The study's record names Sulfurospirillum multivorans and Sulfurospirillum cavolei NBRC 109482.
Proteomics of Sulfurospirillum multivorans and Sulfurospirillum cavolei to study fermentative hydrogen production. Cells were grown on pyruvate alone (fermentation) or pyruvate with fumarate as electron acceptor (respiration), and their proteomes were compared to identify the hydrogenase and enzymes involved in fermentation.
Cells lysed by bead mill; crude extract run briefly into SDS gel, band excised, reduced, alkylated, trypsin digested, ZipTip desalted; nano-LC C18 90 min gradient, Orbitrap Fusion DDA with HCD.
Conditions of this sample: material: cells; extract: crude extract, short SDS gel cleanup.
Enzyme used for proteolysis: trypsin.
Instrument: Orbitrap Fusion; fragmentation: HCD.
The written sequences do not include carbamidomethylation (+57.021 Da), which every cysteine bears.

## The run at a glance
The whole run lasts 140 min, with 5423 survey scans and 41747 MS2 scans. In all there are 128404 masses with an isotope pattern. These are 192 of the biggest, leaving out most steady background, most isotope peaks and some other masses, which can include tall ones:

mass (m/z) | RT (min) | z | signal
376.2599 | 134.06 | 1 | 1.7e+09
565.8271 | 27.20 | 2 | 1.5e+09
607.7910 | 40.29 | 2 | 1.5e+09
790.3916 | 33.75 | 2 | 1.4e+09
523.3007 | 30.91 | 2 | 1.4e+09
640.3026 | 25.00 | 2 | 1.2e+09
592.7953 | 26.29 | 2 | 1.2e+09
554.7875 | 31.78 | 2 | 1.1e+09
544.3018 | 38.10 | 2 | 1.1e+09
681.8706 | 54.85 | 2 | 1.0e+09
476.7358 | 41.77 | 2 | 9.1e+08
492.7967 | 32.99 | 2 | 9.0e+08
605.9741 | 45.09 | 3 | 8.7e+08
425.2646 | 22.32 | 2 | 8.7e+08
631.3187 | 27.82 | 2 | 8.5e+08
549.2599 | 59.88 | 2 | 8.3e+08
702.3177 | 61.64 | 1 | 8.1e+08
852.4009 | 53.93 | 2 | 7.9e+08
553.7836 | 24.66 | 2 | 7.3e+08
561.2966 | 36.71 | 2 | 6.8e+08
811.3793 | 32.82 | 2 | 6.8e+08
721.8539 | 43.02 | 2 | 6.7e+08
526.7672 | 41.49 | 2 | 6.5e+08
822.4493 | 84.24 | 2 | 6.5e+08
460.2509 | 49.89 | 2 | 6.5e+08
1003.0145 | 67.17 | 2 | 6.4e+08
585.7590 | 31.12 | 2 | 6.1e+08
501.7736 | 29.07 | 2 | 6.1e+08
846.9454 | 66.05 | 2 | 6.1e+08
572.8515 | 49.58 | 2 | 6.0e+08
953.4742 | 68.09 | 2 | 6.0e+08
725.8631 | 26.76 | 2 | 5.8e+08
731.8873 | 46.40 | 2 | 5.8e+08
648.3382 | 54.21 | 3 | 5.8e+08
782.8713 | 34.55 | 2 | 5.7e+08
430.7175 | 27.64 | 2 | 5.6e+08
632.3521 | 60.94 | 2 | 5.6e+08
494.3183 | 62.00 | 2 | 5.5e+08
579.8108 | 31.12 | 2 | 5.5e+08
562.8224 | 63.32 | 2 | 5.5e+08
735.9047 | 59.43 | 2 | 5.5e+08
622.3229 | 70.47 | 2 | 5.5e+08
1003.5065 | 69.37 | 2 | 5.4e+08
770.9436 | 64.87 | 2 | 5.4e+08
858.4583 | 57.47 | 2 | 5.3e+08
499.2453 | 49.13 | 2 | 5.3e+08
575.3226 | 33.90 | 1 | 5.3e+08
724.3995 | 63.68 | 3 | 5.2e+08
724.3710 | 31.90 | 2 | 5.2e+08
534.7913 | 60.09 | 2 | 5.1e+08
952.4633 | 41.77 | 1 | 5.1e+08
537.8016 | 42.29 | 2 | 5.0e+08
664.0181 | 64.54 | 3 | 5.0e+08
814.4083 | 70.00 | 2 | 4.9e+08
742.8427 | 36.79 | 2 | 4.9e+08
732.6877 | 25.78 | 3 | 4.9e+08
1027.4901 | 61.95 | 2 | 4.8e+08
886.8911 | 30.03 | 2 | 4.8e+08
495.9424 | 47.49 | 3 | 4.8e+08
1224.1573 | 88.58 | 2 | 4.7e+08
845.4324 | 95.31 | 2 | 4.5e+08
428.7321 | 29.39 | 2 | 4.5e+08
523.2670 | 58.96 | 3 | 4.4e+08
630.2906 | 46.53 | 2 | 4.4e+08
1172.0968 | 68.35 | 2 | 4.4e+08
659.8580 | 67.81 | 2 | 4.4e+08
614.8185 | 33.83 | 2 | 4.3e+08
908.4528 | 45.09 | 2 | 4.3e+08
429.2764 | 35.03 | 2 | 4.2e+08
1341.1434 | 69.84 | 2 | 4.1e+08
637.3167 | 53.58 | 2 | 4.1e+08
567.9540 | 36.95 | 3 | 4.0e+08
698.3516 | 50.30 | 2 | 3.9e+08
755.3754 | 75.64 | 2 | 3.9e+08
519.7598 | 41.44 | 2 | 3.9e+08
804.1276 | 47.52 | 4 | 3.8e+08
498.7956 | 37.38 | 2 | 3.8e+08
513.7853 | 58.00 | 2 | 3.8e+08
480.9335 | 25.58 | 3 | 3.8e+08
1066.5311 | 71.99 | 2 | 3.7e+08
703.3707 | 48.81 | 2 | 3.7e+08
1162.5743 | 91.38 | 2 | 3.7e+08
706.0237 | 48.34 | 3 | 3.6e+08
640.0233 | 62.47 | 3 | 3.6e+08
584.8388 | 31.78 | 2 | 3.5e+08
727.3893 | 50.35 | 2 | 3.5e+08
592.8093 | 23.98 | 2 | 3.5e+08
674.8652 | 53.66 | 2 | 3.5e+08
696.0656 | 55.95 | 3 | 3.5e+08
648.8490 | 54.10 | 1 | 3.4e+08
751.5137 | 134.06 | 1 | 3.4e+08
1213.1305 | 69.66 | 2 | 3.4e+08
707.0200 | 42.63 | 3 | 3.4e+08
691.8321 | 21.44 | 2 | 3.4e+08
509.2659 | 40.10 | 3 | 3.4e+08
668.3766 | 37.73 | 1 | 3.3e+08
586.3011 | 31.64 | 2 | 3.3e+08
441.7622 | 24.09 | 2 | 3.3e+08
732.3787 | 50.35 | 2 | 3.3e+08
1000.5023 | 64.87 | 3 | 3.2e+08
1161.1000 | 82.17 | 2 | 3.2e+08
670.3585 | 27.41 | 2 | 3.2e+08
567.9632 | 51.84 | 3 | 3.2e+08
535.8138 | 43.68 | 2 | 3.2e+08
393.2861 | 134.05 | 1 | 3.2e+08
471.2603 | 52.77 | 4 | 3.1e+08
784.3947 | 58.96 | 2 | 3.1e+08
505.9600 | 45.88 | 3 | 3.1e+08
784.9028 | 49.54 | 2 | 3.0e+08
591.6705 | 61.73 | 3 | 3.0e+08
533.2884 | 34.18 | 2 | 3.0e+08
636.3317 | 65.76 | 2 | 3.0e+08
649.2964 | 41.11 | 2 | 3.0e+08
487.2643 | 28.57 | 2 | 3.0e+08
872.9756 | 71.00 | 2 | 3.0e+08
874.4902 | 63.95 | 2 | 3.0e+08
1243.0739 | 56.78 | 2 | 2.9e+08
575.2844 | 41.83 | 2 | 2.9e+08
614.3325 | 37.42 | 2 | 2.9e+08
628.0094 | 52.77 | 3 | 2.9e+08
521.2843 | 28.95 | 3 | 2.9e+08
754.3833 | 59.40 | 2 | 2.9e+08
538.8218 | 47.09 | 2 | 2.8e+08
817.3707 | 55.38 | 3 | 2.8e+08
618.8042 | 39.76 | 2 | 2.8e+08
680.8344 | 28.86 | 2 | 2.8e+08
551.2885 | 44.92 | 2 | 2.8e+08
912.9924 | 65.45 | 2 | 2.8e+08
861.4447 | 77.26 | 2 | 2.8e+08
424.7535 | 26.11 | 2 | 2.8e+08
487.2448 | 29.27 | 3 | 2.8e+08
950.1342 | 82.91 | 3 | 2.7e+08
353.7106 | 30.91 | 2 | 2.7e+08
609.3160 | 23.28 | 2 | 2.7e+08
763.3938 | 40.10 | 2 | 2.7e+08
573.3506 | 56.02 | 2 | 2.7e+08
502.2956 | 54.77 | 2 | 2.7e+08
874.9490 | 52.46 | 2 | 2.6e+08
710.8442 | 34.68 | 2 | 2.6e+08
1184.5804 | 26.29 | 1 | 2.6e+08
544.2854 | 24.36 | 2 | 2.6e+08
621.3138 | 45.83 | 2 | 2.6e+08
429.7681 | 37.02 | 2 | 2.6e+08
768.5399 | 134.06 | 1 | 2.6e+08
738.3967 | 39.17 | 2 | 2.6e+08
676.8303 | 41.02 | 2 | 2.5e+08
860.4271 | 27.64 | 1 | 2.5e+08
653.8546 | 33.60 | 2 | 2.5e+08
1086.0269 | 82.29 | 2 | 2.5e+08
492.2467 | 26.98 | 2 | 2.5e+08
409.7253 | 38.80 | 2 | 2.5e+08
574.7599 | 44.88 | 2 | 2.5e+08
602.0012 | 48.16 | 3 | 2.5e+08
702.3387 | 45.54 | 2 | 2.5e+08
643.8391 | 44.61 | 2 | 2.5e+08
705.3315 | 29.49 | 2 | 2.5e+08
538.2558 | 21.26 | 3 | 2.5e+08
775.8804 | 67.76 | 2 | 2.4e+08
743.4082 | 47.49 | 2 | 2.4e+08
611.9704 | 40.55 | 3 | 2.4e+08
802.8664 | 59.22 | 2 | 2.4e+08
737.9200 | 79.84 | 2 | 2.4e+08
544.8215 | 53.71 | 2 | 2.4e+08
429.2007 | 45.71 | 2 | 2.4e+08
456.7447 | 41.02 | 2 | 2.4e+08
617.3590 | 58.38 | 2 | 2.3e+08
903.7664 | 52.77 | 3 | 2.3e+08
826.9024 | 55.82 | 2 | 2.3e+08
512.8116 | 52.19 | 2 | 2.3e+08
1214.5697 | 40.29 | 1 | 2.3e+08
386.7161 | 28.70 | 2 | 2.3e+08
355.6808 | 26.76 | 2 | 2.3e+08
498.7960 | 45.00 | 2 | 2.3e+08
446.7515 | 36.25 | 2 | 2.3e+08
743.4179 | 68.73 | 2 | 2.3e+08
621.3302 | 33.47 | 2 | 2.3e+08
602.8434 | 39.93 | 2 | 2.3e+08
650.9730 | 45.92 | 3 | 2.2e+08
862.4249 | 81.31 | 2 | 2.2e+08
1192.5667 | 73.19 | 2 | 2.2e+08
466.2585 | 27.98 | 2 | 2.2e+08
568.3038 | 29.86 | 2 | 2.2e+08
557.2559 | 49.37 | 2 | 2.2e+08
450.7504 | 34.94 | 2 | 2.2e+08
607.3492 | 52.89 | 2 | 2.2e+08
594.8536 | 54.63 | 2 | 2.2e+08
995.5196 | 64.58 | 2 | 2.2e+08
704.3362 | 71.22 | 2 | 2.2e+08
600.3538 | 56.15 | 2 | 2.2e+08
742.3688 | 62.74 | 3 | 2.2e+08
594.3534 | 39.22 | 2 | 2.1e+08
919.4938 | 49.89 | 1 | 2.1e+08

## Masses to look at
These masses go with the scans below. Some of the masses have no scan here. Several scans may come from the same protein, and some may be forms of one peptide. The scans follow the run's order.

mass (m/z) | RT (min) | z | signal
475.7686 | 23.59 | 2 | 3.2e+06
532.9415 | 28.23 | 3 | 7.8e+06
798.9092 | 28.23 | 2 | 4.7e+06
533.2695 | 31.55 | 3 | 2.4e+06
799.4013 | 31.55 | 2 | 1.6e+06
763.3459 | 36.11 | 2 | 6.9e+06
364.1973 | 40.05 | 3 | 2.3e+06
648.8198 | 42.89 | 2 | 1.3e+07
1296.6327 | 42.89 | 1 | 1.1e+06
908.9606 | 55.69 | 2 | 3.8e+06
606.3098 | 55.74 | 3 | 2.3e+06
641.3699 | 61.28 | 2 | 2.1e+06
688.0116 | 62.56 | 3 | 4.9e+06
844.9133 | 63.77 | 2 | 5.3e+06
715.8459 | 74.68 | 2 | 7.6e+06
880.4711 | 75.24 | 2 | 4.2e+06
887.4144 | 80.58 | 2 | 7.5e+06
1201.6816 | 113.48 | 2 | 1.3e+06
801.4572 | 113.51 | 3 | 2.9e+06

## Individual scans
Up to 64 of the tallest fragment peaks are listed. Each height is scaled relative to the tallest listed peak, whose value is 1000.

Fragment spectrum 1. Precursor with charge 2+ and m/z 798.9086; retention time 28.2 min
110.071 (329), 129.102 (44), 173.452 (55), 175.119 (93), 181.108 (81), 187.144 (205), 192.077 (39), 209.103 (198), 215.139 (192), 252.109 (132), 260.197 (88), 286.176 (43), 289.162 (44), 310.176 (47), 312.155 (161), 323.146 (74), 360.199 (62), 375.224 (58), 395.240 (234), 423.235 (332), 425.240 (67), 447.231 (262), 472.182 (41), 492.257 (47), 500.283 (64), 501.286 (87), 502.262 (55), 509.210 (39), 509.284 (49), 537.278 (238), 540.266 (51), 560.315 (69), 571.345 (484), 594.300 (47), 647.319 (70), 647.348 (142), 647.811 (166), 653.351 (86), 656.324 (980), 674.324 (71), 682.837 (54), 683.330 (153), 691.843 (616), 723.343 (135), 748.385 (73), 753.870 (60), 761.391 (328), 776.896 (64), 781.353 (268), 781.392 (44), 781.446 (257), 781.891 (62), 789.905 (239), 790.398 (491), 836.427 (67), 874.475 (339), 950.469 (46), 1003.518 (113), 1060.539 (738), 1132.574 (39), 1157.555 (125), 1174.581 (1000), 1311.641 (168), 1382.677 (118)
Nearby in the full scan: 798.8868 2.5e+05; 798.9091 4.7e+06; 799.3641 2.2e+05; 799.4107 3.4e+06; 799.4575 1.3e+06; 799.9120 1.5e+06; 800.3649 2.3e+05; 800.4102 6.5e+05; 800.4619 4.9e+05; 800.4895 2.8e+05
Top hit: TLAHNGEINSISANR
Probability: 99%
From: Glutamate synthase [NADPH] large chain (gltB, A0AA86DZ09)
Peak assignments: 175.119 = y1; 289.162 = y2; 360.199 = y3; 447.231 = y4; 560.315 = y5; 647.348 = y6; 761.391 = y7; 874.475 = y8; 1003.518 = y9; 502.262 = y9++; 1060.539 = y10; 1174.581 = y11; 1311.641 = y12; 656.324 = y12++; 1382.677 = y13; 691.843 = y13++; 748.385 = y14++; 215.139 = b2; 286.176 = b3; 423.235 = b4; 537.278 = b5; 594.300 = b6; 723.343 = b7; 836.427 = b8; 950.469 = b9; 1157.555 = y11-NH3; 647.319 = y12-H2O++; 647.811 = y12-NH3++; 682.837 = y13-H2O++; 683.330 = y13-NH3++; 1132.574 = b11-H2O; 187.144 = a2; 395.240 = a4; 509.284 = a5; 789.905 = p-H2O++; 790.398 = p-NH3++; 181.108 = internal AH-CO; 209.103 = internal AH; 252.109 = internal HN; 323.146 = internal AHN; 110.071 = immonium H

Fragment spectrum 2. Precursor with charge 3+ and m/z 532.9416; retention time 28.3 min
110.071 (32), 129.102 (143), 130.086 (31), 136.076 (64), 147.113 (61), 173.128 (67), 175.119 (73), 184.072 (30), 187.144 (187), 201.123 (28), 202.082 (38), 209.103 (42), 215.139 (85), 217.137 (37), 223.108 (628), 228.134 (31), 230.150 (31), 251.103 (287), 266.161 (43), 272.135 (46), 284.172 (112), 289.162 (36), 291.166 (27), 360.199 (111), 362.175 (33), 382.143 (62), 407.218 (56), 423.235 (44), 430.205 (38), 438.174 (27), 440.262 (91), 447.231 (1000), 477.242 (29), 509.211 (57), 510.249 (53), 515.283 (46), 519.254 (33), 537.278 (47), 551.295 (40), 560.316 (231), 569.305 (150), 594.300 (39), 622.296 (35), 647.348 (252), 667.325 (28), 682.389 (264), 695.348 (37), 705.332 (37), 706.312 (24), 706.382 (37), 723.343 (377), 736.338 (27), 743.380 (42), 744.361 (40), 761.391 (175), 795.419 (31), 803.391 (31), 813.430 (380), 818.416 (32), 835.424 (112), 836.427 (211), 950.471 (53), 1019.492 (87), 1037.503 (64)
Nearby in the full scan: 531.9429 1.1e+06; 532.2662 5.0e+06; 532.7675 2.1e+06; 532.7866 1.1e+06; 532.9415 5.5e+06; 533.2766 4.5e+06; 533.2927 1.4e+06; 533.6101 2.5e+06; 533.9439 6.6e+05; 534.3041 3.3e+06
Same neutral mass as scan 1, at another charge and at about the same time. Recurring here: that scan's b9, y1, y2, y3, y4, y5, y6 and y7.
Top hit: TLAHNGEINSISANR
Probability: 99%
From: Glutamate synthase [NADPH] large chain (gltB, A0AA86DZ09)
Peak assignments: 175.119 = y1; 289.162 = y2; 360.199 = y3; 447.231 = y4; 560.316 = y5; 647.348 = y6; 761.391 = y7; 215.139 = b2; 423.235 = b4; 537.278 = b5; 594.300 = b6; 723.343 = b7; 362.175 = b7++; 836.427 = b8; 950.471 = b9; 1037.503 = b10; 519.254 = b10++; 272.135 = y2-NH3; 430.205 = y4-NH3; 743.380 = y7-H2O; 744.361 = y7-NH3; 705.332 = b7-H2O; 706.312 = b7-NH3; 818.416 = b8-H2O; 1019.492 = b10-H2O; 510.249 = b10-H2O++; 187.144 = a2; 695.348 = a7; 173.128 = internal SI-CO; 184.072 = internal NS-H2O; 201.123 = internal SI; 202.082 = internal NS; 209.103 = internal AH; 228.134 = internal IN; 438.174 = internal HNGE; 110.071 = immonium H

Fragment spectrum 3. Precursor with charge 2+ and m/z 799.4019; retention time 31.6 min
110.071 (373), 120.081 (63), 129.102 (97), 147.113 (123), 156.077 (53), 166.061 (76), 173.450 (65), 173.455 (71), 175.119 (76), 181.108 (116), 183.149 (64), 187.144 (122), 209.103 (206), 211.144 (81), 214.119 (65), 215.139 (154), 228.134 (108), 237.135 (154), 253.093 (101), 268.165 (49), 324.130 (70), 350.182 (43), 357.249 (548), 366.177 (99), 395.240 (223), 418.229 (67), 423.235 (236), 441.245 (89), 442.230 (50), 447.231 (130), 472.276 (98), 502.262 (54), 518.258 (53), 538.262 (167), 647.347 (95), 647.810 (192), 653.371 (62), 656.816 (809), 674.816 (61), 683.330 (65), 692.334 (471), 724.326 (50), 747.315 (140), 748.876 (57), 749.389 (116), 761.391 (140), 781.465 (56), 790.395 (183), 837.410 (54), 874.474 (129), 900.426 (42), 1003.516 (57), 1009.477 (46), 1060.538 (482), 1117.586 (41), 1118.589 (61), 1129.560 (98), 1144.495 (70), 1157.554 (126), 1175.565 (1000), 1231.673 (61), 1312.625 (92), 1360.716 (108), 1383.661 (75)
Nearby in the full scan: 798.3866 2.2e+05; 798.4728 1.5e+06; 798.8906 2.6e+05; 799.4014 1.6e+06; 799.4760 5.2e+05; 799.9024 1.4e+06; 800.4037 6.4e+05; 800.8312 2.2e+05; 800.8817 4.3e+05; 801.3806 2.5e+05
Relative to scan 2, the neutral mass is about 0.99 Da heavier. Shared peaks include scan 2's b2, b4, y1, y4, y6 and y7. Moved by the same mass: that scan's b5 to 538.262, b7 to 724.326, b8 to 837.410.
Top hit: TLAHN(+0.98)GEINSISANR
Probability: 99%
From: Glutamate synthase [NADPH] large chain (gltB, A0AA86DZ09)
Peak assignments: 175.119 = y1; 447.231 = y4; 647.347 = y6; 761.391 = y7; 874.474 = y8; 1003.516 = y9; 502.262 = y9++; 1060.538 = y10; 1175.565 = y11; 1312.625 = y12; 656.816 = y12++; 1383.661 = y13; 692.334 = y13++; 748.876 = y14++; 215.139 = b2; 423.235 = b4; 538.262 = b5; 724.326 = b7; 837.410 = b8; 1157.554 = y11-H2O; 647.810 = y12-H2O++; 683.330 = y13-H2O++; 268.165 = b3-H2O; 187.144 = a2; 395.240 = a4; 790.395 = p-H2O++; 181.108 = internal AH-CO; 209.103 = internal AH; 228.134 = internal IN; 253.093 = internal HN(+0.98); 324.130 = internal AHN(+0.98); 110.071 = immonium H

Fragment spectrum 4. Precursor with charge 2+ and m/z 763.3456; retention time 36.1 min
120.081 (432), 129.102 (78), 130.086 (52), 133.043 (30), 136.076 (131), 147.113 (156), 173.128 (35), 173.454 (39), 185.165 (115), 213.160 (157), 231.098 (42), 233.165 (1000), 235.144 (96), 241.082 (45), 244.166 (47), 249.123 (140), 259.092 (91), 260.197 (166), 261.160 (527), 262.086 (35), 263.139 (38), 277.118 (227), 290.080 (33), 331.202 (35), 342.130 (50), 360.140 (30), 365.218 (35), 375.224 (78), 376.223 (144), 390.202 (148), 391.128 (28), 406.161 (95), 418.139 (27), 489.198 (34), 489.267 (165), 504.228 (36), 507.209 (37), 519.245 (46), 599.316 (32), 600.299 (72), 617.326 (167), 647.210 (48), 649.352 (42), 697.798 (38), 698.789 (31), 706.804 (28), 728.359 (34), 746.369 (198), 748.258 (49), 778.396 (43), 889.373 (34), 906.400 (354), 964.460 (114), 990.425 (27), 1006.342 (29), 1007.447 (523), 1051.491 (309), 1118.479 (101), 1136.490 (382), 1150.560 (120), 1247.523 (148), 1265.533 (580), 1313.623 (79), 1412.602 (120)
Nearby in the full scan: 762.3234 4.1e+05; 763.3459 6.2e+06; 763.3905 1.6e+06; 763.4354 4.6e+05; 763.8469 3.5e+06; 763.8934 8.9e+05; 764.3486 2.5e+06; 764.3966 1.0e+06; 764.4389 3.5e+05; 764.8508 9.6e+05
Top hit: IFEETCEQNDLK
Probability: 99%
From: Glutamate synthase [NADPH] large chain (gltB, A0AA86DZ09)
Peak assignments: 147.113 = y1; 260.197 = y2; 375.224 = y3; 489.267 = y4; 617.326 = y5; 746.369 = y6; 906.400 = y7; 1007.447 = y8; 504.228 = y8++; 1136.490 = y9; 1265.533 = y10; 1412.602 = y11; 706.804 = y11++; 261.160 = b2; 390.202 = b3; 519.245 = b4; 129.102 = y1-H2O; 130.086 = y1-NH3; 599.316 = y5-H2O; 600.299 = y5-NH3; 728.359 = y6-H2O; 889.373 = y7-NH3; 990.425 = y8-NH3; 1118.479 = y9-H2O; 1247.523 = y10-H2O; 697.798 = y11-H2O++; 233.165 = a2; 231.098 = internal ET; 241.082 = internal EE-H2O; 249.123 = internal FE-CO; 259.092 = internal EE; 262.086 = internal TC; 277.118 = internal FE; 290.080 = internal CE; 342.130 = internal EET-H2O; 360.140 = internal EET; 391.128 = internal ETC; 406.161 = internal FEE; 418.139 = internal CEQ; 507.209 = internal FEET; 120.081 = immonium F; 133.043 = immonium C(cam)
Likely co-fragmented peptide: VLYVSGEESSSQIK/2 at m/z 763.39, with 213.160 = b2; 376.223 = b3; 649.352 = y6; 778.396 = y7; 964.460 = b9; 1051.491 = b10; 1150.560 = y11; 1313.623 = y12

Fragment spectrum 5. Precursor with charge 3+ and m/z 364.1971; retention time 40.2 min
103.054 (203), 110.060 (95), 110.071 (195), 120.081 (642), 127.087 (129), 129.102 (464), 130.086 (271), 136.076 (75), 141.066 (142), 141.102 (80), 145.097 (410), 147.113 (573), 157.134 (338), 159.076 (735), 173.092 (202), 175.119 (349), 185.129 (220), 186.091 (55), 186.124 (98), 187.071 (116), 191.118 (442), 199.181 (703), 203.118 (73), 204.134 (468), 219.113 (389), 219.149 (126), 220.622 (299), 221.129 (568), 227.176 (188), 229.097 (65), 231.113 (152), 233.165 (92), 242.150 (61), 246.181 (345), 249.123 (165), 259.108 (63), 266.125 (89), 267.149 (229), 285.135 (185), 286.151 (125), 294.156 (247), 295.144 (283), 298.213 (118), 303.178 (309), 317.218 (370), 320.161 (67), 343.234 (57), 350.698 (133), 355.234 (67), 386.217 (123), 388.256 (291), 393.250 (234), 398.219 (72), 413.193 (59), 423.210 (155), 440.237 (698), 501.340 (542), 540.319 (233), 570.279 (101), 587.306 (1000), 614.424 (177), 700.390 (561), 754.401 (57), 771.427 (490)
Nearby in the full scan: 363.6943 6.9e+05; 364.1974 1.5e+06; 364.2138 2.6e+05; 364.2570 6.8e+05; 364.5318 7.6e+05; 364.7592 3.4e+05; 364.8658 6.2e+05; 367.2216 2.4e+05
Top hit: ATFALFHQR
Probability: 99%
From: Glutamate synthase [NADPH] large chain (gltB, A0AA86DZ09)
Peak assignments: 175.119 = y1; 303.178 = y2; 440.237 = y3; 220.622 = y3++; 587.306 = y4; 294.156 = y4++; 700.390 = y5; 350.698 = y5++; 771.427 = y6; 386.217 = y6++; 173.092 = b2; 320.161 = b3; 286.151 = y2-NH3; 423.210 = y3-NH3; 570.279 = y4-NH3; 754.401 = y6-NH3; 145.097 = a2; 398.219 = internal LFH; 413.193 = internal FHQ; 110.071 = immonium H; 120.081 = immonium F

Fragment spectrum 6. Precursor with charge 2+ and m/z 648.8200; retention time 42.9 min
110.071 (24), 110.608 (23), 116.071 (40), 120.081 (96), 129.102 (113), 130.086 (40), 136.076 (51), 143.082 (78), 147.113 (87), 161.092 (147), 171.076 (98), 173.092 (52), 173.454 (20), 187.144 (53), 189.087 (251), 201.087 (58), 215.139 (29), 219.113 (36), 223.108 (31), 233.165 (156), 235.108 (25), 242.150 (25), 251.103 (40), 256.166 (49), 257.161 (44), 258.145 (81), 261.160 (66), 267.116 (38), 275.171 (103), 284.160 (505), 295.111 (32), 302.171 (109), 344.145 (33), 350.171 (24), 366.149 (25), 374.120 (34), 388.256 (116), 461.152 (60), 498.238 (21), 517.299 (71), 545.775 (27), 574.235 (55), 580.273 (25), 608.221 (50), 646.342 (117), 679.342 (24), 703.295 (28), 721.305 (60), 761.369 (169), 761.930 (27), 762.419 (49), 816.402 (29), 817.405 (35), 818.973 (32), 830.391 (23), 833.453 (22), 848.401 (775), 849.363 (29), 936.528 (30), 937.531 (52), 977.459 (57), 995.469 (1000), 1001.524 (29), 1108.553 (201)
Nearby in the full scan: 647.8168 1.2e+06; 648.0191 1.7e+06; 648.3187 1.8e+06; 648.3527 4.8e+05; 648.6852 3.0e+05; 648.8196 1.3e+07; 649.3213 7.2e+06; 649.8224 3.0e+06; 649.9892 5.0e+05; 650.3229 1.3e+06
Top hit: STIFSDEELQK
Probability: 99%
From: Glutamate synthase [NADPH] large chain (gltB, A0AA86DZ09)
Peak assignments: 147.113 = y1; 275.171 = y2; 388.256 = y3; 517.299 = y4; 646.342 = y5; 761.369 = y6; 848.401 = y7; 995.469 = y8; 498.238 = y8++; 1108.553 = y9; 189.087 = b2; 302.171 = b3; 129.102 = y1-H2O; 130.086 = y1-NH3; 257.161 = y2-H2O; 258.145 = y2-NH3; 830.391 = y7-H2O; 977.459 = y8-H2O; 545.775 = y9-H2O++; 171.076 = b2-H2O; 284.160 = b3-H2O; 161.092 = a2; 187.144 = internal TI-CO; 215.139 = internal TI; 233.165 = internal IF-CO; 235.108 = internal FS; 242.150 = internal LQ; 261.160 = internal IF; 374.120 = internal DEE; 461.152 = internal SDEE; 120.081 = immonium F

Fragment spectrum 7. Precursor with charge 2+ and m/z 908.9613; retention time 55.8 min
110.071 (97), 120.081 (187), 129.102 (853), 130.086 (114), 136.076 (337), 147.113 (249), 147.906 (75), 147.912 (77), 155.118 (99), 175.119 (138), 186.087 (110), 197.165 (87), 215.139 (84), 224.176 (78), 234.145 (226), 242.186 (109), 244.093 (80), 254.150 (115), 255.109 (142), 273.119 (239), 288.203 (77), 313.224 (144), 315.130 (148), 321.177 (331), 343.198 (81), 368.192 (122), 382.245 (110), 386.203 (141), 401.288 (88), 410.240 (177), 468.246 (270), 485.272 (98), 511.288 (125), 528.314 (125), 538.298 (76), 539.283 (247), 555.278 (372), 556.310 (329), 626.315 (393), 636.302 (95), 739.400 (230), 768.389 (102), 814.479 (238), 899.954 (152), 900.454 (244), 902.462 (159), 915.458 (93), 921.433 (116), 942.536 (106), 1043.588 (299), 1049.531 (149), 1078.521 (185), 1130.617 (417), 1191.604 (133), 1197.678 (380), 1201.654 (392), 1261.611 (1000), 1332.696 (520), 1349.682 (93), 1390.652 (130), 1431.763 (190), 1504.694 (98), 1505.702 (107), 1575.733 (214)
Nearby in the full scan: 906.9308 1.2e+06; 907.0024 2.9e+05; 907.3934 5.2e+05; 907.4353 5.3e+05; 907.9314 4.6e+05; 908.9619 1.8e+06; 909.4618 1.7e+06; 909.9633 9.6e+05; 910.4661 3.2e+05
Top hit: KLANEPDFYIASFSSK
Probability: 99%
From: Glutamate synthase [NADPH] large chain (gltB, A0AA86DZ09)
Peak assignments: 147.113 = y1; 234.145 = y2; 321.177 = y3; 468.246 = y4; 555.278 = y5; 626.315 = y6; 739.400 = y7; 902.462 = y8; 1049.531 = y9; 1261.611 = y11; 1390.652 = y12; 1504.694 = y13; 1575.733 = y14; 242.186 = b2; 313.224 = b3; 556.310 = b5; 768.389 = b7; 915.458 = b8; 1078.521 = b9; 1191.604 = b10; 1349.682 = b12; 129.102 = y1-H2O; 130.086 = y1-NH3; 224.176 = b2-H2O; 410.240 = b4-NH3; 538.298 = b5-H2O; 539.283 = b5-NH3; 528.314 = a5; 899.954 = p-H2O++; 900.454 = p-NH3++; 186.087 = internal AN; 244.093 = internal NE; 315.130 = internal ANE; 636.302 = internal PDFYI; 120.081 = immonium F; 136.076 = immonium Y; 1505.702 = y13 isotope

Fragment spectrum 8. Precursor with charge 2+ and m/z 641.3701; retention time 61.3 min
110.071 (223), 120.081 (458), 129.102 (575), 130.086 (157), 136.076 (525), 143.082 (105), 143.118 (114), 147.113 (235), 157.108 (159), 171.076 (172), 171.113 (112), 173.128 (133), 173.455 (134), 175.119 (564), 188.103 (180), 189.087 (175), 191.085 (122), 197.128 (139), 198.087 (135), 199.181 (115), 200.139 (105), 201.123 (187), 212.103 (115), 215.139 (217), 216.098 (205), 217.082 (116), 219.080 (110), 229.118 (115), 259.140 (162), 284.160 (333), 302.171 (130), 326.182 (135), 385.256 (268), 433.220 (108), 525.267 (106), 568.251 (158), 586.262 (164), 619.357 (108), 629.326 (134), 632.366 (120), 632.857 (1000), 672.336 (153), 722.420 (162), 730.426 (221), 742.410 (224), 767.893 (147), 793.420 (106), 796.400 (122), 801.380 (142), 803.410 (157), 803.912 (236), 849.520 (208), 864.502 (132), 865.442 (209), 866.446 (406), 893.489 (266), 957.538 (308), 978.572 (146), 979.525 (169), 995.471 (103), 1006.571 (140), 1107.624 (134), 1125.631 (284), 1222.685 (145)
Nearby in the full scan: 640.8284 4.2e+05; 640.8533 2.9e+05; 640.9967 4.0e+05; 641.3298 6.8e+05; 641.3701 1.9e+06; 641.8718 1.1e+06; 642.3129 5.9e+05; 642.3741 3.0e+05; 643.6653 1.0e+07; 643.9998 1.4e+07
Top hit: RFEALLYLTR
Probability: 99%
From: Glutamate synthase [NADPH] large chain (gltB, A0AA86DZ09)
Peak assignments: 175.119 = y1; 849.520 = y7; 978.572 = y8; 1125.631 = y9; 433.220 = b3; 730.426 = b6; 893.489 = b7; 1006.571 = b8; 1107.624 = b9; 157.108 = y1-H2O; 259.140 = y2-NH3; 632.366 = p-H2O++; 632.857 = p-NH3++; 120.081 = immonium F; 136.076 = immonium Y

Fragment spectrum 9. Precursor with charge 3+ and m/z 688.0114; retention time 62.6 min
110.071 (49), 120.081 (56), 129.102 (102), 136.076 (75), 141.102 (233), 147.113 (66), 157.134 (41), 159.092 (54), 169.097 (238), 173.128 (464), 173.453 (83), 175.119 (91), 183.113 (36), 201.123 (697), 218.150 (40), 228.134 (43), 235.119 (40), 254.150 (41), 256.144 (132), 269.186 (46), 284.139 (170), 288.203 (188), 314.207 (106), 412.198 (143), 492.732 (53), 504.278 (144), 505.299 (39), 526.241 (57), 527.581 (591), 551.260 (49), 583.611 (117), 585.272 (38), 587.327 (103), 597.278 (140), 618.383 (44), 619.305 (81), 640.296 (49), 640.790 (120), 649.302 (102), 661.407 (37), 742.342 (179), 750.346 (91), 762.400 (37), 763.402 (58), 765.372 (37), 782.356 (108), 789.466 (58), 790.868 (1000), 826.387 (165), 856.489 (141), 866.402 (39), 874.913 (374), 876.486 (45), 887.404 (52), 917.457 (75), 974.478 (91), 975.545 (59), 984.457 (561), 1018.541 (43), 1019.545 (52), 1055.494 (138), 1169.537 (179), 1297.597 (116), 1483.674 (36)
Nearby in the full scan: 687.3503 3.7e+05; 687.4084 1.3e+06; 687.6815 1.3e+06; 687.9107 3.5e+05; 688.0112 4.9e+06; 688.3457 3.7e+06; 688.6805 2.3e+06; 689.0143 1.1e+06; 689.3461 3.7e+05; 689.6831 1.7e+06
Top hit: SLIPAPWQNAPHMDSELR
Probability: 99%
From: Glutamate synthase [NADPH] large chain (gltB, A0AA86DZ09)
Peak assignments: 175.119 = y1; 288.203 = y2; 504.278 = y4; 619.305 = y5; 750.346 = y6; 887.404 = y7; 984.457 = y8; 492.732 = y8++; 1055.494 = y9; 1169.537 = y10; 585.272 = y10++; 1297.597 = y11; 649.302 = y11++; 1483.674 = y12; 742.342 = y12++; 790.868 = y13++; 826.387 = y14++; 874.913 = y15++; 583.611 = y15+++; 201.123 = b2; 314.207 = b3; 640.296 = y11-H2O++; 640.790 = y11-NH3++; 782.356 = y13-NH3++; 866.402 = y15-NH3++; 183.113 = b2-H2O; 173.128 = a2; 141.102 = internal PA-CO; 169.097 = internal PA; 235.119 = internal PH; 256.144 = internal PW-CO; 284.139 = internal PW; 412.198 = internal PWQ; 526.241 = internal PWQN; 597.278 = internal PWQNA; 110.071 = immonium H; 159.092 = immonium W

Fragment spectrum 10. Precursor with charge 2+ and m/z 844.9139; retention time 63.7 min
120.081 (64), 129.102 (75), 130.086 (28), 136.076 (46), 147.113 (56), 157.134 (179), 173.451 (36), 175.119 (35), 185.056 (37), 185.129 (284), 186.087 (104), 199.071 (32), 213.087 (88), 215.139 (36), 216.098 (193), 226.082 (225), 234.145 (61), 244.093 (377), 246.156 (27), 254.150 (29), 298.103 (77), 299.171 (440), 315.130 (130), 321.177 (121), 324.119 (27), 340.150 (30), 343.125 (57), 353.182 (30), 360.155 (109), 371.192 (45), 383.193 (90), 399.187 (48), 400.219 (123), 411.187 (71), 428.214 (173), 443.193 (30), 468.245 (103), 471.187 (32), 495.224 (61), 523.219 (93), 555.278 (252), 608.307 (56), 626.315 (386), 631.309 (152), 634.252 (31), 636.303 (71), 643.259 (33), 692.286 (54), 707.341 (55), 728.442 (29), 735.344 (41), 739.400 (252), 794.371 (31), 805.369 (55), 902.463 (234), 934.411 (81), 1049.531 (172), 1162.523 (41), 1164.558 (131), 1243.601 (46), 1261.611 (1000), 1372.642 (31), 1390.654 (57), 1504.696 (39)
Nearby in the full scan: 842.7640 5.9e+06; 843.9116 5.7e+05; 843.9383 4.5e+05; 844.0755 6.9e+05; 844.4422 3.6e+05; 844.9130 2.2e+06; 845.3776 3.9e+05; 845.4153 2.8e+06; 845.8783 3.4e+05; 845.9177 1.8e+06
Compared with scan 7, this peptide measures about 128.09 Da lighter. Recurring here: scan 7's y5, y6, y7, y8, y9, y11, y12 and y13. Moved by the same mass: that scan's b3 to 185.129 (b2 here), b5 to 428.214 (b4 here).
Top hit: LANEPDFYIASFSSK
Probability: 99%
From: Glutamate synthase [NADPH] large chain (gltB, A0AA86DZ09)
Peak assignments: 147.113 = y1; 234.145 = y2; 321.177 = y3; 468.245 = y4; 555.278 = y5; 626.315 = y6; 739.400 = y7; 902.463 = y8; 1049.531 = y9; 1164.558 = y10; 1261.611 = y11; 631.309 = y11++; 1390.654 = y12; 1504.696 = y13; 185.129 = b2; 299.171 = b3; 428.214 = b4; 129.102 = y1-H2O; 130.086 = y1-NH3; 608.307 = y6-H2O; 1243.601 = y11-H2O; 1372.642 = y12-H2O; 411.187 = b4-NH3; 157.134 = a2; 400.219 = a4; 186.087 = internal AN; 213.087 = internal PD; 216.098 = internal NE-CO; 226.082 = internal NE-H2O; 244.093 = internal NE; 315.130 = internal ANE; 360.155 = internal PDF; 523.219 = internal PDFY; 636.303 = internal PDFYI; 707.341 = internal PDFYIA; 120.081 = immonium F; 136.076 = immonium Y

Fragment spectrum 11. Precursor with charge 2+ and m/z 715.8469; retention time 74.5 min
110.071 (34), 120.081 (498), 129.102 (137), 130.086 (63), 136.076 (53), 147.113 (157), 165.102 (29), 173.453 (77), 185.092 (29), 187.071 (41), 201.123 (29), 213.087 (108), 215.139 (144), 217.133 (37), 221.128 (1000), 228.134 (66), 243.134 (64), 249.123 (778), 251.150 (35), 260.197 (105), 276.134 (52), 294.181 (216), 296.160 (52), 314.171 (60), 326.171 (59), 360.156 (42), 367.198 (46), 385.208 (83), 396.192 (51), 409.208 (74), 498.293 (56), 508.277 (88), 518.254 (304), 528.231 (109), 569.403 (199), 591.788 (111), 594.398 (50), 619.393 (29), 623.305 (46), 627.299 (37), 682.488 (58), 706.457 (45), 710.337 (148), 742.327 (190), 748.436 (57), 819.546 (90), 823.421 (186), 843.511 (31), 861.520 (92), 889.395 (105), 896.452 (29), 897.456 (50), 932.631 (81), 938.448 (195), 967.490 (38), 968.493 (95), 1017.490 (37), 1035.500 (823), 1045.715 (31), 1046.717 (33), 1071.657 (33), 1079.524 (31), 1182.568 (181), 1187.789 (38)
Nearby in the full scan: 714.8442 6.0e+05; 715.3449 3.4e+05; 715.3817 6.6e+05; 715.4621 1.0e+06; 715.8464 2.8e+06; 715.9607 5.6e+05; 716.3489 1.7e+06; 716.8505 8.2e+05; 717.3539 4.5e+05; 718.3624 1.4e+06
Top hit: TFFPDLSDVDFK
Probability: 99%
From: Glutamate synthase [NADPH] large chain (gltB, A0AA86DZ09)
Peak assignments: 147.113 = y1; 294.181 = y2; 409.208 = y3; 508.277 = y4; 623.305 = y5; 710.337 = y6; 823.421 = y7; 938.448 = y8; 1035.500 = y9; 518.254 = y9++; 1182.568 = y10; 591.788 = y10++; 249.123 = b2; 396.192 = b3; 129.102 = y1-H2O; 130.086 = y1-NH3; 1017.490 = y9-H2O; 221.128 = a2; 185.092 = internal PD-CO; 201.123 = internal LS; 213.087 = internal PD; 326.171 = internal PDL; 360.156 = internal FPD; 528.231 = internal PDLSD; 627.299 = internal PDLSDV; 120.081 = immonium F

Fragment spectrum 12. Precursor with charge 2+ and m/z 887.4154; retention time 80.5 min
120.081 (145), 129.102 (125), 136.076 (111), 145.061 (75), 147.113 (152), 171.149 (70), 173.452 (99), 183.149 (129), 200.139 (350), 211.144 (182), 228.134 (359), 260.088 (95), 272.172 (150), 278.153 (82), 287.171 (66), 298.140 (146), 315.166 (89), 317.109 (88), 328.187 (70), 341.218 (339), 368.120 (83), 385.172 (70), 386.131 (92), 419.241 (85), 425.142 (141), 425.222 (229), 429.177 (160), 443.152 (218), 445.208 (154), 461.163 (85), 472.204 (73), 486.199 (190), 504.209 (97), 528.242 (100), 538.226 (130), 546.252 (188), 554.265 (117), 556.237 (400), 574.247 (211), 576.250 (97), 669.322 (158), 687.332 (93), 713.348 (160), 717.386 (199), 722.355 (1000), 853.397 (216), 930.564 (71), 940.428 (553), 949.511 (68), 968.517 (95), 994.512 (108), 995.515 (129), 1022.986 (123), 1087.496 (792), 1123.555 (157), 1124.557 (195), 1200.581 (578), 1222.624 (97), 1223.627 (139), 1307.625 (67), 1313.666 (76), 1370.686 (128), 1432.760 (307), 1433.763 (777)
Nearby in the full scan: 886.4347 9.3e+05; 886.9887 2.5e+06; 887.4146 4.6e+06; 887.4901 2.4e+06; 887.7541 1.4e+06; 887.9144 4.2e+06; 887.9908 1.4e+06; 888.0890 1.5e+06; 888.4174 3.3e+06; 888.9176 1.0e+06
Top hit: SGDGSGLLFSMPAEFMK
Probability: 99%
From: Glutamate synthase [NADPH] large chain (gltB, A0AA86DZ09)
Peak assignments: 147.113 = y1; 278.153 = y2; 425.222 = y3; 554.265 = y4; 722.355 = y6; 853.397 = y7; 940.428 = y8; 1087.496 = y9; 1200.581 = y10; 1313.666 = y11; 1370.686 = y12; 145.061 = b2; 260.088 = b3; 317.109 = b4; 461.163 = b6; 574.247 = b7; 687.332 = b8; 129.102 = y1-H2O; 386.131 = b5-H2O; 443.152 = b6-H2O; 556.237 = b7-H2O; 669.322 = b8-H2O; 546.252 = a7; 298.140 = internal PAE; 315.166 = internal GSGL; 429.177 = internal MPAE; 445.208 = internal PAEF; 576.250 = internal PAEFM; 120.081 = immonium F

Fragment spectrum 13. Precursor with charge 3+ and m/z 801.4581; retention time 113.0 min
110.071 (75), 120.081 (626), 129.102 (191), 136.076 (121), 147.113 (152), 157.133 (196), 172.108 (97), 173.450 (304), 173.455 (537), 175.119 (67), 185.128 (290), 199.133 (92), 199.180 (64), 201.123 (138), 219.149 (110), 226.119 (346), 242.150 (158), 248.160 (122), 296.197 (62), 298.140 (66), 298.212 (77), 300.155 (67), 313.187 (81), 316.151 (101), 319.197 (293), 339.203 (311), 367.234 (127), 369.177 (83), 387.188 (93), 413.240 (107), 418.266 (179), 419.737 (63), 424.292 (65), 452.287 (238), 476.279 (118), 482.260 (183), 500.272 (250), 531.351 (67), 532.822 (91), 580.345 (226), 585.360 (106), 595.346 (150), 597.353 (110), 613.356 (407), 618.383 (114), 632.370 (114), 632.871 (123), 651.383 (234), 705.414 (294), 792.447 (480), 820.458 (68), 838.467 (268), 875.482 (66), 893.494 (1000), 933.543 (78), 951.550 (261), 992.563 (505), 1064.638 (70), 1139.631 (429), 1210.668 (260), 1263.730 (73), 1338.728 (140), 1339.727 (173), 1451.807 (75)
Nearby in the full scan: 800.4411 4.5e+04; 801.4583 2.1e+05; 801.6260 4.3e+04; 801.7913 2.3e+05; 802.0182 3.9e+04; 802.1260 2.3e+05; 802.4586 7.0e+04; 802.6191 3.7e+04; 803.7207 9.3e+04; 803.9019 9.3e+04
Top hit: LALDSLPQIIQAFVTSSSLVATK
Probability: 99%
From: Glutamate synthase [NADPH] large chain (gltB, A0AA86DZ09)
Peak assignments: 147.113 = y1; 248.160 = y2; 319.197 = y3; 418.266 = y4; 531.351 = y5; 618.383 = y6; 705.414 = y7; 792.447 = y8; 893.494 = y9; 992.563 = y10; 1139.631 = y11; 1210.668 = y12; 1338.728 = y13; 1451.807 = y14; 185.128 = b2; 298.212 = b3; 413.240 = b4; 500.272 = b5; 613.356 = b6; 838.467 = b8; 951.550 = b9; 1064.638 = b10; 1263.730 = b12; 129.102 = y1-H2O; 201.123 = y4-NH3++; 875.482 = y9-H2O; 482.260 = b5-H2O; 595.346 = b6-H2O; 820.458 = b8-H2O; 933.543 = b9-H2O; 157.133 = a2; 585.360 = a6; 226.119 = internal PQ; 242.150 = internal QI; 298.140 = internal LDS-H2O; 300.155 = internal ALD; 313.187 = internal IQA; 316.151 = internal LDS; 339.203 = internal LPQ; 387.188 = internal ALDS; 452.287 = internal LPQI; 580.345 = internal PQIIQ; 651.383 = internal PQIIQA; 120.081 = immonium F; 1339.727 = y13 isotope

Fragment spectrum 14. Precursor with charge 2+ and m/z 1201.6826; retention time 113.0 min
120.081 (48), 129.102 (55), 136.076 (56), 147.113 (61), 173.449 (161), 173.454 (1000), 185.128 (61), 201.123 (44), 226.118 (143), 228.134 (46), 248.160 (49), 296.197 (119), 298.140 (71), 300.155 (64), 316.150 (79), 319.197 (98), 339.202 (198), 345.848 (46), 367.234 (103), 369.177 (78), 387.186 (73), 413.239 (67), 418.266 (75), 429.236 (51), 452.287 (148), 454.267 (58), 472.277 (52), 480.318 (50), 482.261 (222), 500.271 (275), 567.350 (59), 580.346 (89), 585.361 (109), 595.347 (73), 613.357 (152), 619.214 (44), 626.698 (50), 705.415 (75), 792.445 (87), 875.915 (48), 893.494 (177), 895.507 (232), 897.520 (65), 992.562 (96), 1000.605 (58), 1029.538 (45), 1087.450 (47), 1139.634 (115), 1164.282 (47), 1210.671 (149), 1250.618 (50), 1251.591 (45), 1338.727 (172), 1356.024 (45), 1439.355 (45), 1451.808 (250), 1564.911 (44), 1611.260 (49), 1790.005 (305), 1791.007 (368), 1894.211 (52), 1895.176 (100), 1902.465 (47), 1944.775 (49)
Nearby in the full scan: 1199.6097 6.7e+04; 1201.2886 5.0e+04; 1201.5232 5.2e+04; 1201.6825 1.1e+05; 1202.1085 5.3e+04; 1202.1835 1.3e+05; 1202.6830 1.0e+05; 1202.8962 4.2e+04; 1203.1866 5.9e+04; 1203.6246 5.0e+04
Same neutral mass as scan 13, at another charge and at about the same time. Shared peaks include scan 13's y7, y8, y9, y10, y11, y12, y13 and y14.
Top hit: LALDSLPQIIQAFVTSSSLVATK
Probability: 99%
From: Glutamate synthase [NADPH] large chain (gltB, A0AA86DZ09)
Peak assignments: 147.113 = y1; 248.160 = y2; 319.197 = y3; 418.266 = y4; 705.415 = y7; 792.445 = y8; 893.494 = y9; 992.562 = y10; 1139.634 = y11; 1210.671 = y12; 1338.727 = y13; 1451.808 = y14; 1790.005 = y17; 895.507 = y17++; 185.128 = b2; 413.239 = b4; 500.271 = b5; 613.357 = b6; 129.102 = y1-H2O; 482.261 = b5-H2O; 595.347 = b6-H2O; 472.277 = a5; 585.361 = a6; 201.123 = internal SL; 226.118 = internal PQ; 298.140 = internal LDS-H2O; 300.155 = internal ALD; 316.150 = internal LDS; 339.202 = internal LPQ; 387.186 = internal ALDS; 429.236 = internal LDSL; 452.287 = internal LPQI; 580.346 = internal PQIIQ; 120.081 = immonium F; 1791.007 = y17 isotope

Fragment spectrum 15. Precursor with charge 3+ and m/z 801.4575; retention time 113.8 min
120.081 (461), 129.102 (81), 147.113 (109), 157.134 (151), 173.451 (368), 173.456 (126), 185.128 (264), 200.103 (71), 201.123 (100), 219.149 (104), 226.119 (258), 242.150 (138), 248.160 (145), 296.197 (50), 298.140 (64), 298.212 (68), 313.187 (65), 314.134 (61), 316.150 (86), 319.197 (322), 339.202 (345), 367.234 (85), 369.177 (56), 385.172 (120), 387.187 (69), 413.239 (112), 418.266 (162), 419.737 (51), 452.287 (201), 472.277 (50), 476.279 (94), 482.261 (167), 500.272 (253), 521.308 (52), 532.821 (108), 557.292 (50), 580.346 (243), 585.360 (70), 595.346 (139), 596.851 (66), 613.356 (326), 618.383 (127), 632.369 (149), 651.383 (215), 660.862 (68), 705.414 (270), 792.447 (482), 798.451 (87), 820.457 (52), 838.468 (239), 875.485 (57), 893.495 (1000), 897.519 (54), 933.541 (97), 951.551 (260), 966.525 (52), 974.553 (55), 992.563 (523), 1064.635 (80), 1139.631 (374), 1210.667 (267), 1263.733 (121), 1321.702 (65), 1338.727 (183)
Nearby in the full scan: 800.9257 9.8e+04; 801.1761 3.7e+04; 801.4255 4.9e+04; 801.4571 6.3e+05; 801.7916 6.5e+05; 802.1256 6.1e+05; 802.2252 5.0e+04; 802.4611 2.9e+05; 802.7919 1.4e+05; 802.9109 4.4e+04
Same neutral mass as scan 14, at another charge. The peaks in common include scan 14's y4, y7, y8, y9, y10, y11, y12 and y13.
Top hit: LALDSLPQIIQAFVTSSSLVATK
Probability: 99%
From: Glutamate synthase [NADPH] large chain (gltB, A0AA86DZ09)
Peak assignments: 147.113 = y1; 248.160 = y2; 319.197 = y3; 418.266 = y4; 618.383 = y6; 705.414 = y7; 792.447 = y8; 893.495 = y9; 992.563 = y10; 1139.631 = y11; 1210.667 = y12; 1338.727 = y13; 185.128 = b2; 298.212 = b3; 413.239 = b4; 500.272 = b5; 613.356 = b6; 838.468 = b8; 951.551 = b9; 1064.635 = b10; 1263.733 = b12; 129.102 = y1-H2O; 201.123 = y4-NH3++; 875.485 = y9-H2O; 974.553 = y10-H2O; 1321.702 = y13-NH3; 660.862 = y13-H2O++; 482.261 = b5-H2O; 595.346 = b6-H2O; 820.457 = b8-H2O; 933.541 = b9-H2O; 157.134 = a2; 472.277 = a5; 585.360 = a6; 200.103 = internal QA; 226.119 = internal PQ; 242.150 = internal QI; 298.140 = internal LDS-H2O; 313.187 = internal IQA; 316.150 = internal LDS; 339.202 = internal LPQ; 387.187 = internal ALDS; 452.287 = internal LPQI; 580.346 = internal PQIIQ; 651.383 = internal PQIIQA; 120.081 = immonium F

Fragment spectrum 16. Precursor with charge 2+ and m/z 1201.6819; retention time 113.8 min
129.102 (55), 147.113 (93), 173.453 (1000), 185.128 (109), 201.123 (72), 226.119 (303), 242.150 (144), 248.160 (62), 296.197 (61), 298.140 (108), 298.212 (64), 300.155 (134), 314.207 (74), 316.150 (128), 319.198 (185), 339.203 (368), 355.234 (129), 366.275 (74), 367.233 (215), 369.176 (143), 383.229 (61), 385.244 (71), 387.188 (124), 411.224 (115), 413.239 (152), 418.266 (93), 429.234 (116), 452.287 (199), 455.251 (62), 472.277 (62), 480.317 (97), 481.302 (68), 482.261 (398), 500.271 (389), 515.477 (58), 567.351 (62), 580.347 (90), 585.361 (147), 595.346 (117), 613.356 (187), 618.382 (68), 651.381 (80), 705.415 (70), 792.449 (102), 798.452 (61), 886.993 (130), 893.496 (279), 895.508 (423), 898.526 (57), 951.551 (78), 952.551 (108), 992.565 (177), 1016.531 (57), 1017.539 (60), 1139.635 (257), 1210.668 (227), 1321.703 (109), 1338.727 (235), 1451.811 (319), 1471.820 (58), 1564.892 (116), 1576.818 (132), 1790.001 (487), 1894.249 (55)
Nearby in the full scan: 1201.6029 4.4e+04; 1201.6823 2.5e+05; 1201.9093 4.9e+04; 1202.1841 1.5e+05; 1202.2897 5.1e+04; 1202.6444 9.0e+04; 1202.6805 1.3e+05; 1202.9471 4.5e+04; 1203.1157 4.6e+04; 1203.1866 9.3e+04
The same precursor as scan 14. Shared peaks include scan 14's y9, y10, y11, y12, y13, y14, y17 and y17++.
Top hit: LALDSLPQIIQAFVTSSSLVATK
Probability: 99%
From: Glutamate synthase [NADPH] large chain (gltB, A0AA86DZ09)
Peak assignments: 147.113 = y1; 248.160 = y2; 319.198 = y3; 418.266 = y4; 618.382 = y6; 705.415 = y7; 792.449 = y8; 893.496 = y9; 992.565 = y10; 1139.635 = y11; 1210.668 = y12; 1338.727 = y13; 1451.811 = y14; 1564.892 = y15; 1790.001 = y17; 895.508 = y17++; 185.128 = b2; 298.212 = b3; 413.239 = b4; 500.271 = b5; 613.356 = b6; 951.551 = b9; 129.102 = y1-H2O; 1321.703 = y13-NH3; 886.993 = y17-NH3++; 482.261 = b5-H2O; 595.346 = b6-H2O; 385.244 = a4; 472.277 = a5; 585.361 = a6; 201.123 = internal SL; 226.119 = internal PQ; 242.150 = internal QI; 298.140 = internal LDS-H2O; 300.155 = internal ALD; 316.150 = internal LDS; 339.203 = internal LPQ; 355.234 = internal QII; 387.188 = internal ALDS; 429.234 = internal LDSL; 452.287 = internal LPQI; 580.347 = internal PQIIQ; 651.381 = internal PQIIQA

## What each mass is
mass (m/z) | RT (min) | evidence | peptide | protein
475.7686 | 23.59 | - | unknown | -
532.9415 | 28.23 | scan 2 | TLAHNGEINSISANR | gltB
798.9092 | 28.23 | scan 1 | TLAHNGEINSISANR | gltB
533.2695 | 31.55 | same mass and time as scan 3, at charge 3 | TLAHN(+0.98)GEINSISANR | gltB
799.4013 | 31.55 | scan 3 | TLAHN(+0.98)GEINSISANR | gltB
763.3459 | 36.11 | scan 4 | IFEETCEQNDLK | gltB
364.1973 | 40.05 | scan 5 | ATFALFHQR | gltB
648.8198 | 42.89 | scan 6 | STIFSDEELQK | gltB
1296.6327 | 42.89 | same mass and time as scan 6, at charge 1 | STIFSDEELQK | gltB
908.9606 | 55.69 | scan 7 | KLANEPDFYIASFSSK | gltB
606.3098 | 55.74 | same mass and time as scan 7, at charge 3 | KLANEPDFYIASFSSK | gltB
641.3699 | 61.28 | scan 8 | RFEALLYLTR | gltB
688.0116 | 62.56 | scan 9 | SLIPAPWQNAPHMDSELR | gltB
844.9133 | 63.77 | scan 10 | LANEPDFYIASFSSK | gltB
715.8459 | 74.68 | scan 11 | TFFPDLSDVDFK | gltB
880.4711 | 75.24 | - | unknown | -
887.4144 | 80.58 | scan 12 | SGDGSGLLFSMPAEFMK | gltB
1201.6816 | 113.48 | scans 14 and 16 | LALDSLPQIIQAFVTSSSLVATK | gltB
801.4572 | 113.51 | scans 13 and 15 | LALDSLPQIIQAFVTSSSLVATK | gltB

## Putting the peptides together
- Scans 1, 2, 3, 4, 5, 6, 7, 8, 9, 10, 11, 12, 13, 14, 15 and 16: 11 peptides of Glutamate synthase [NADPH] large chain (gltB, A0AA86DZ09). These scans cover residues 50-66, 95-106, 123-155, 161-176, 191-211, 228-242, 254-264 and 299-316 of its 1474 residues.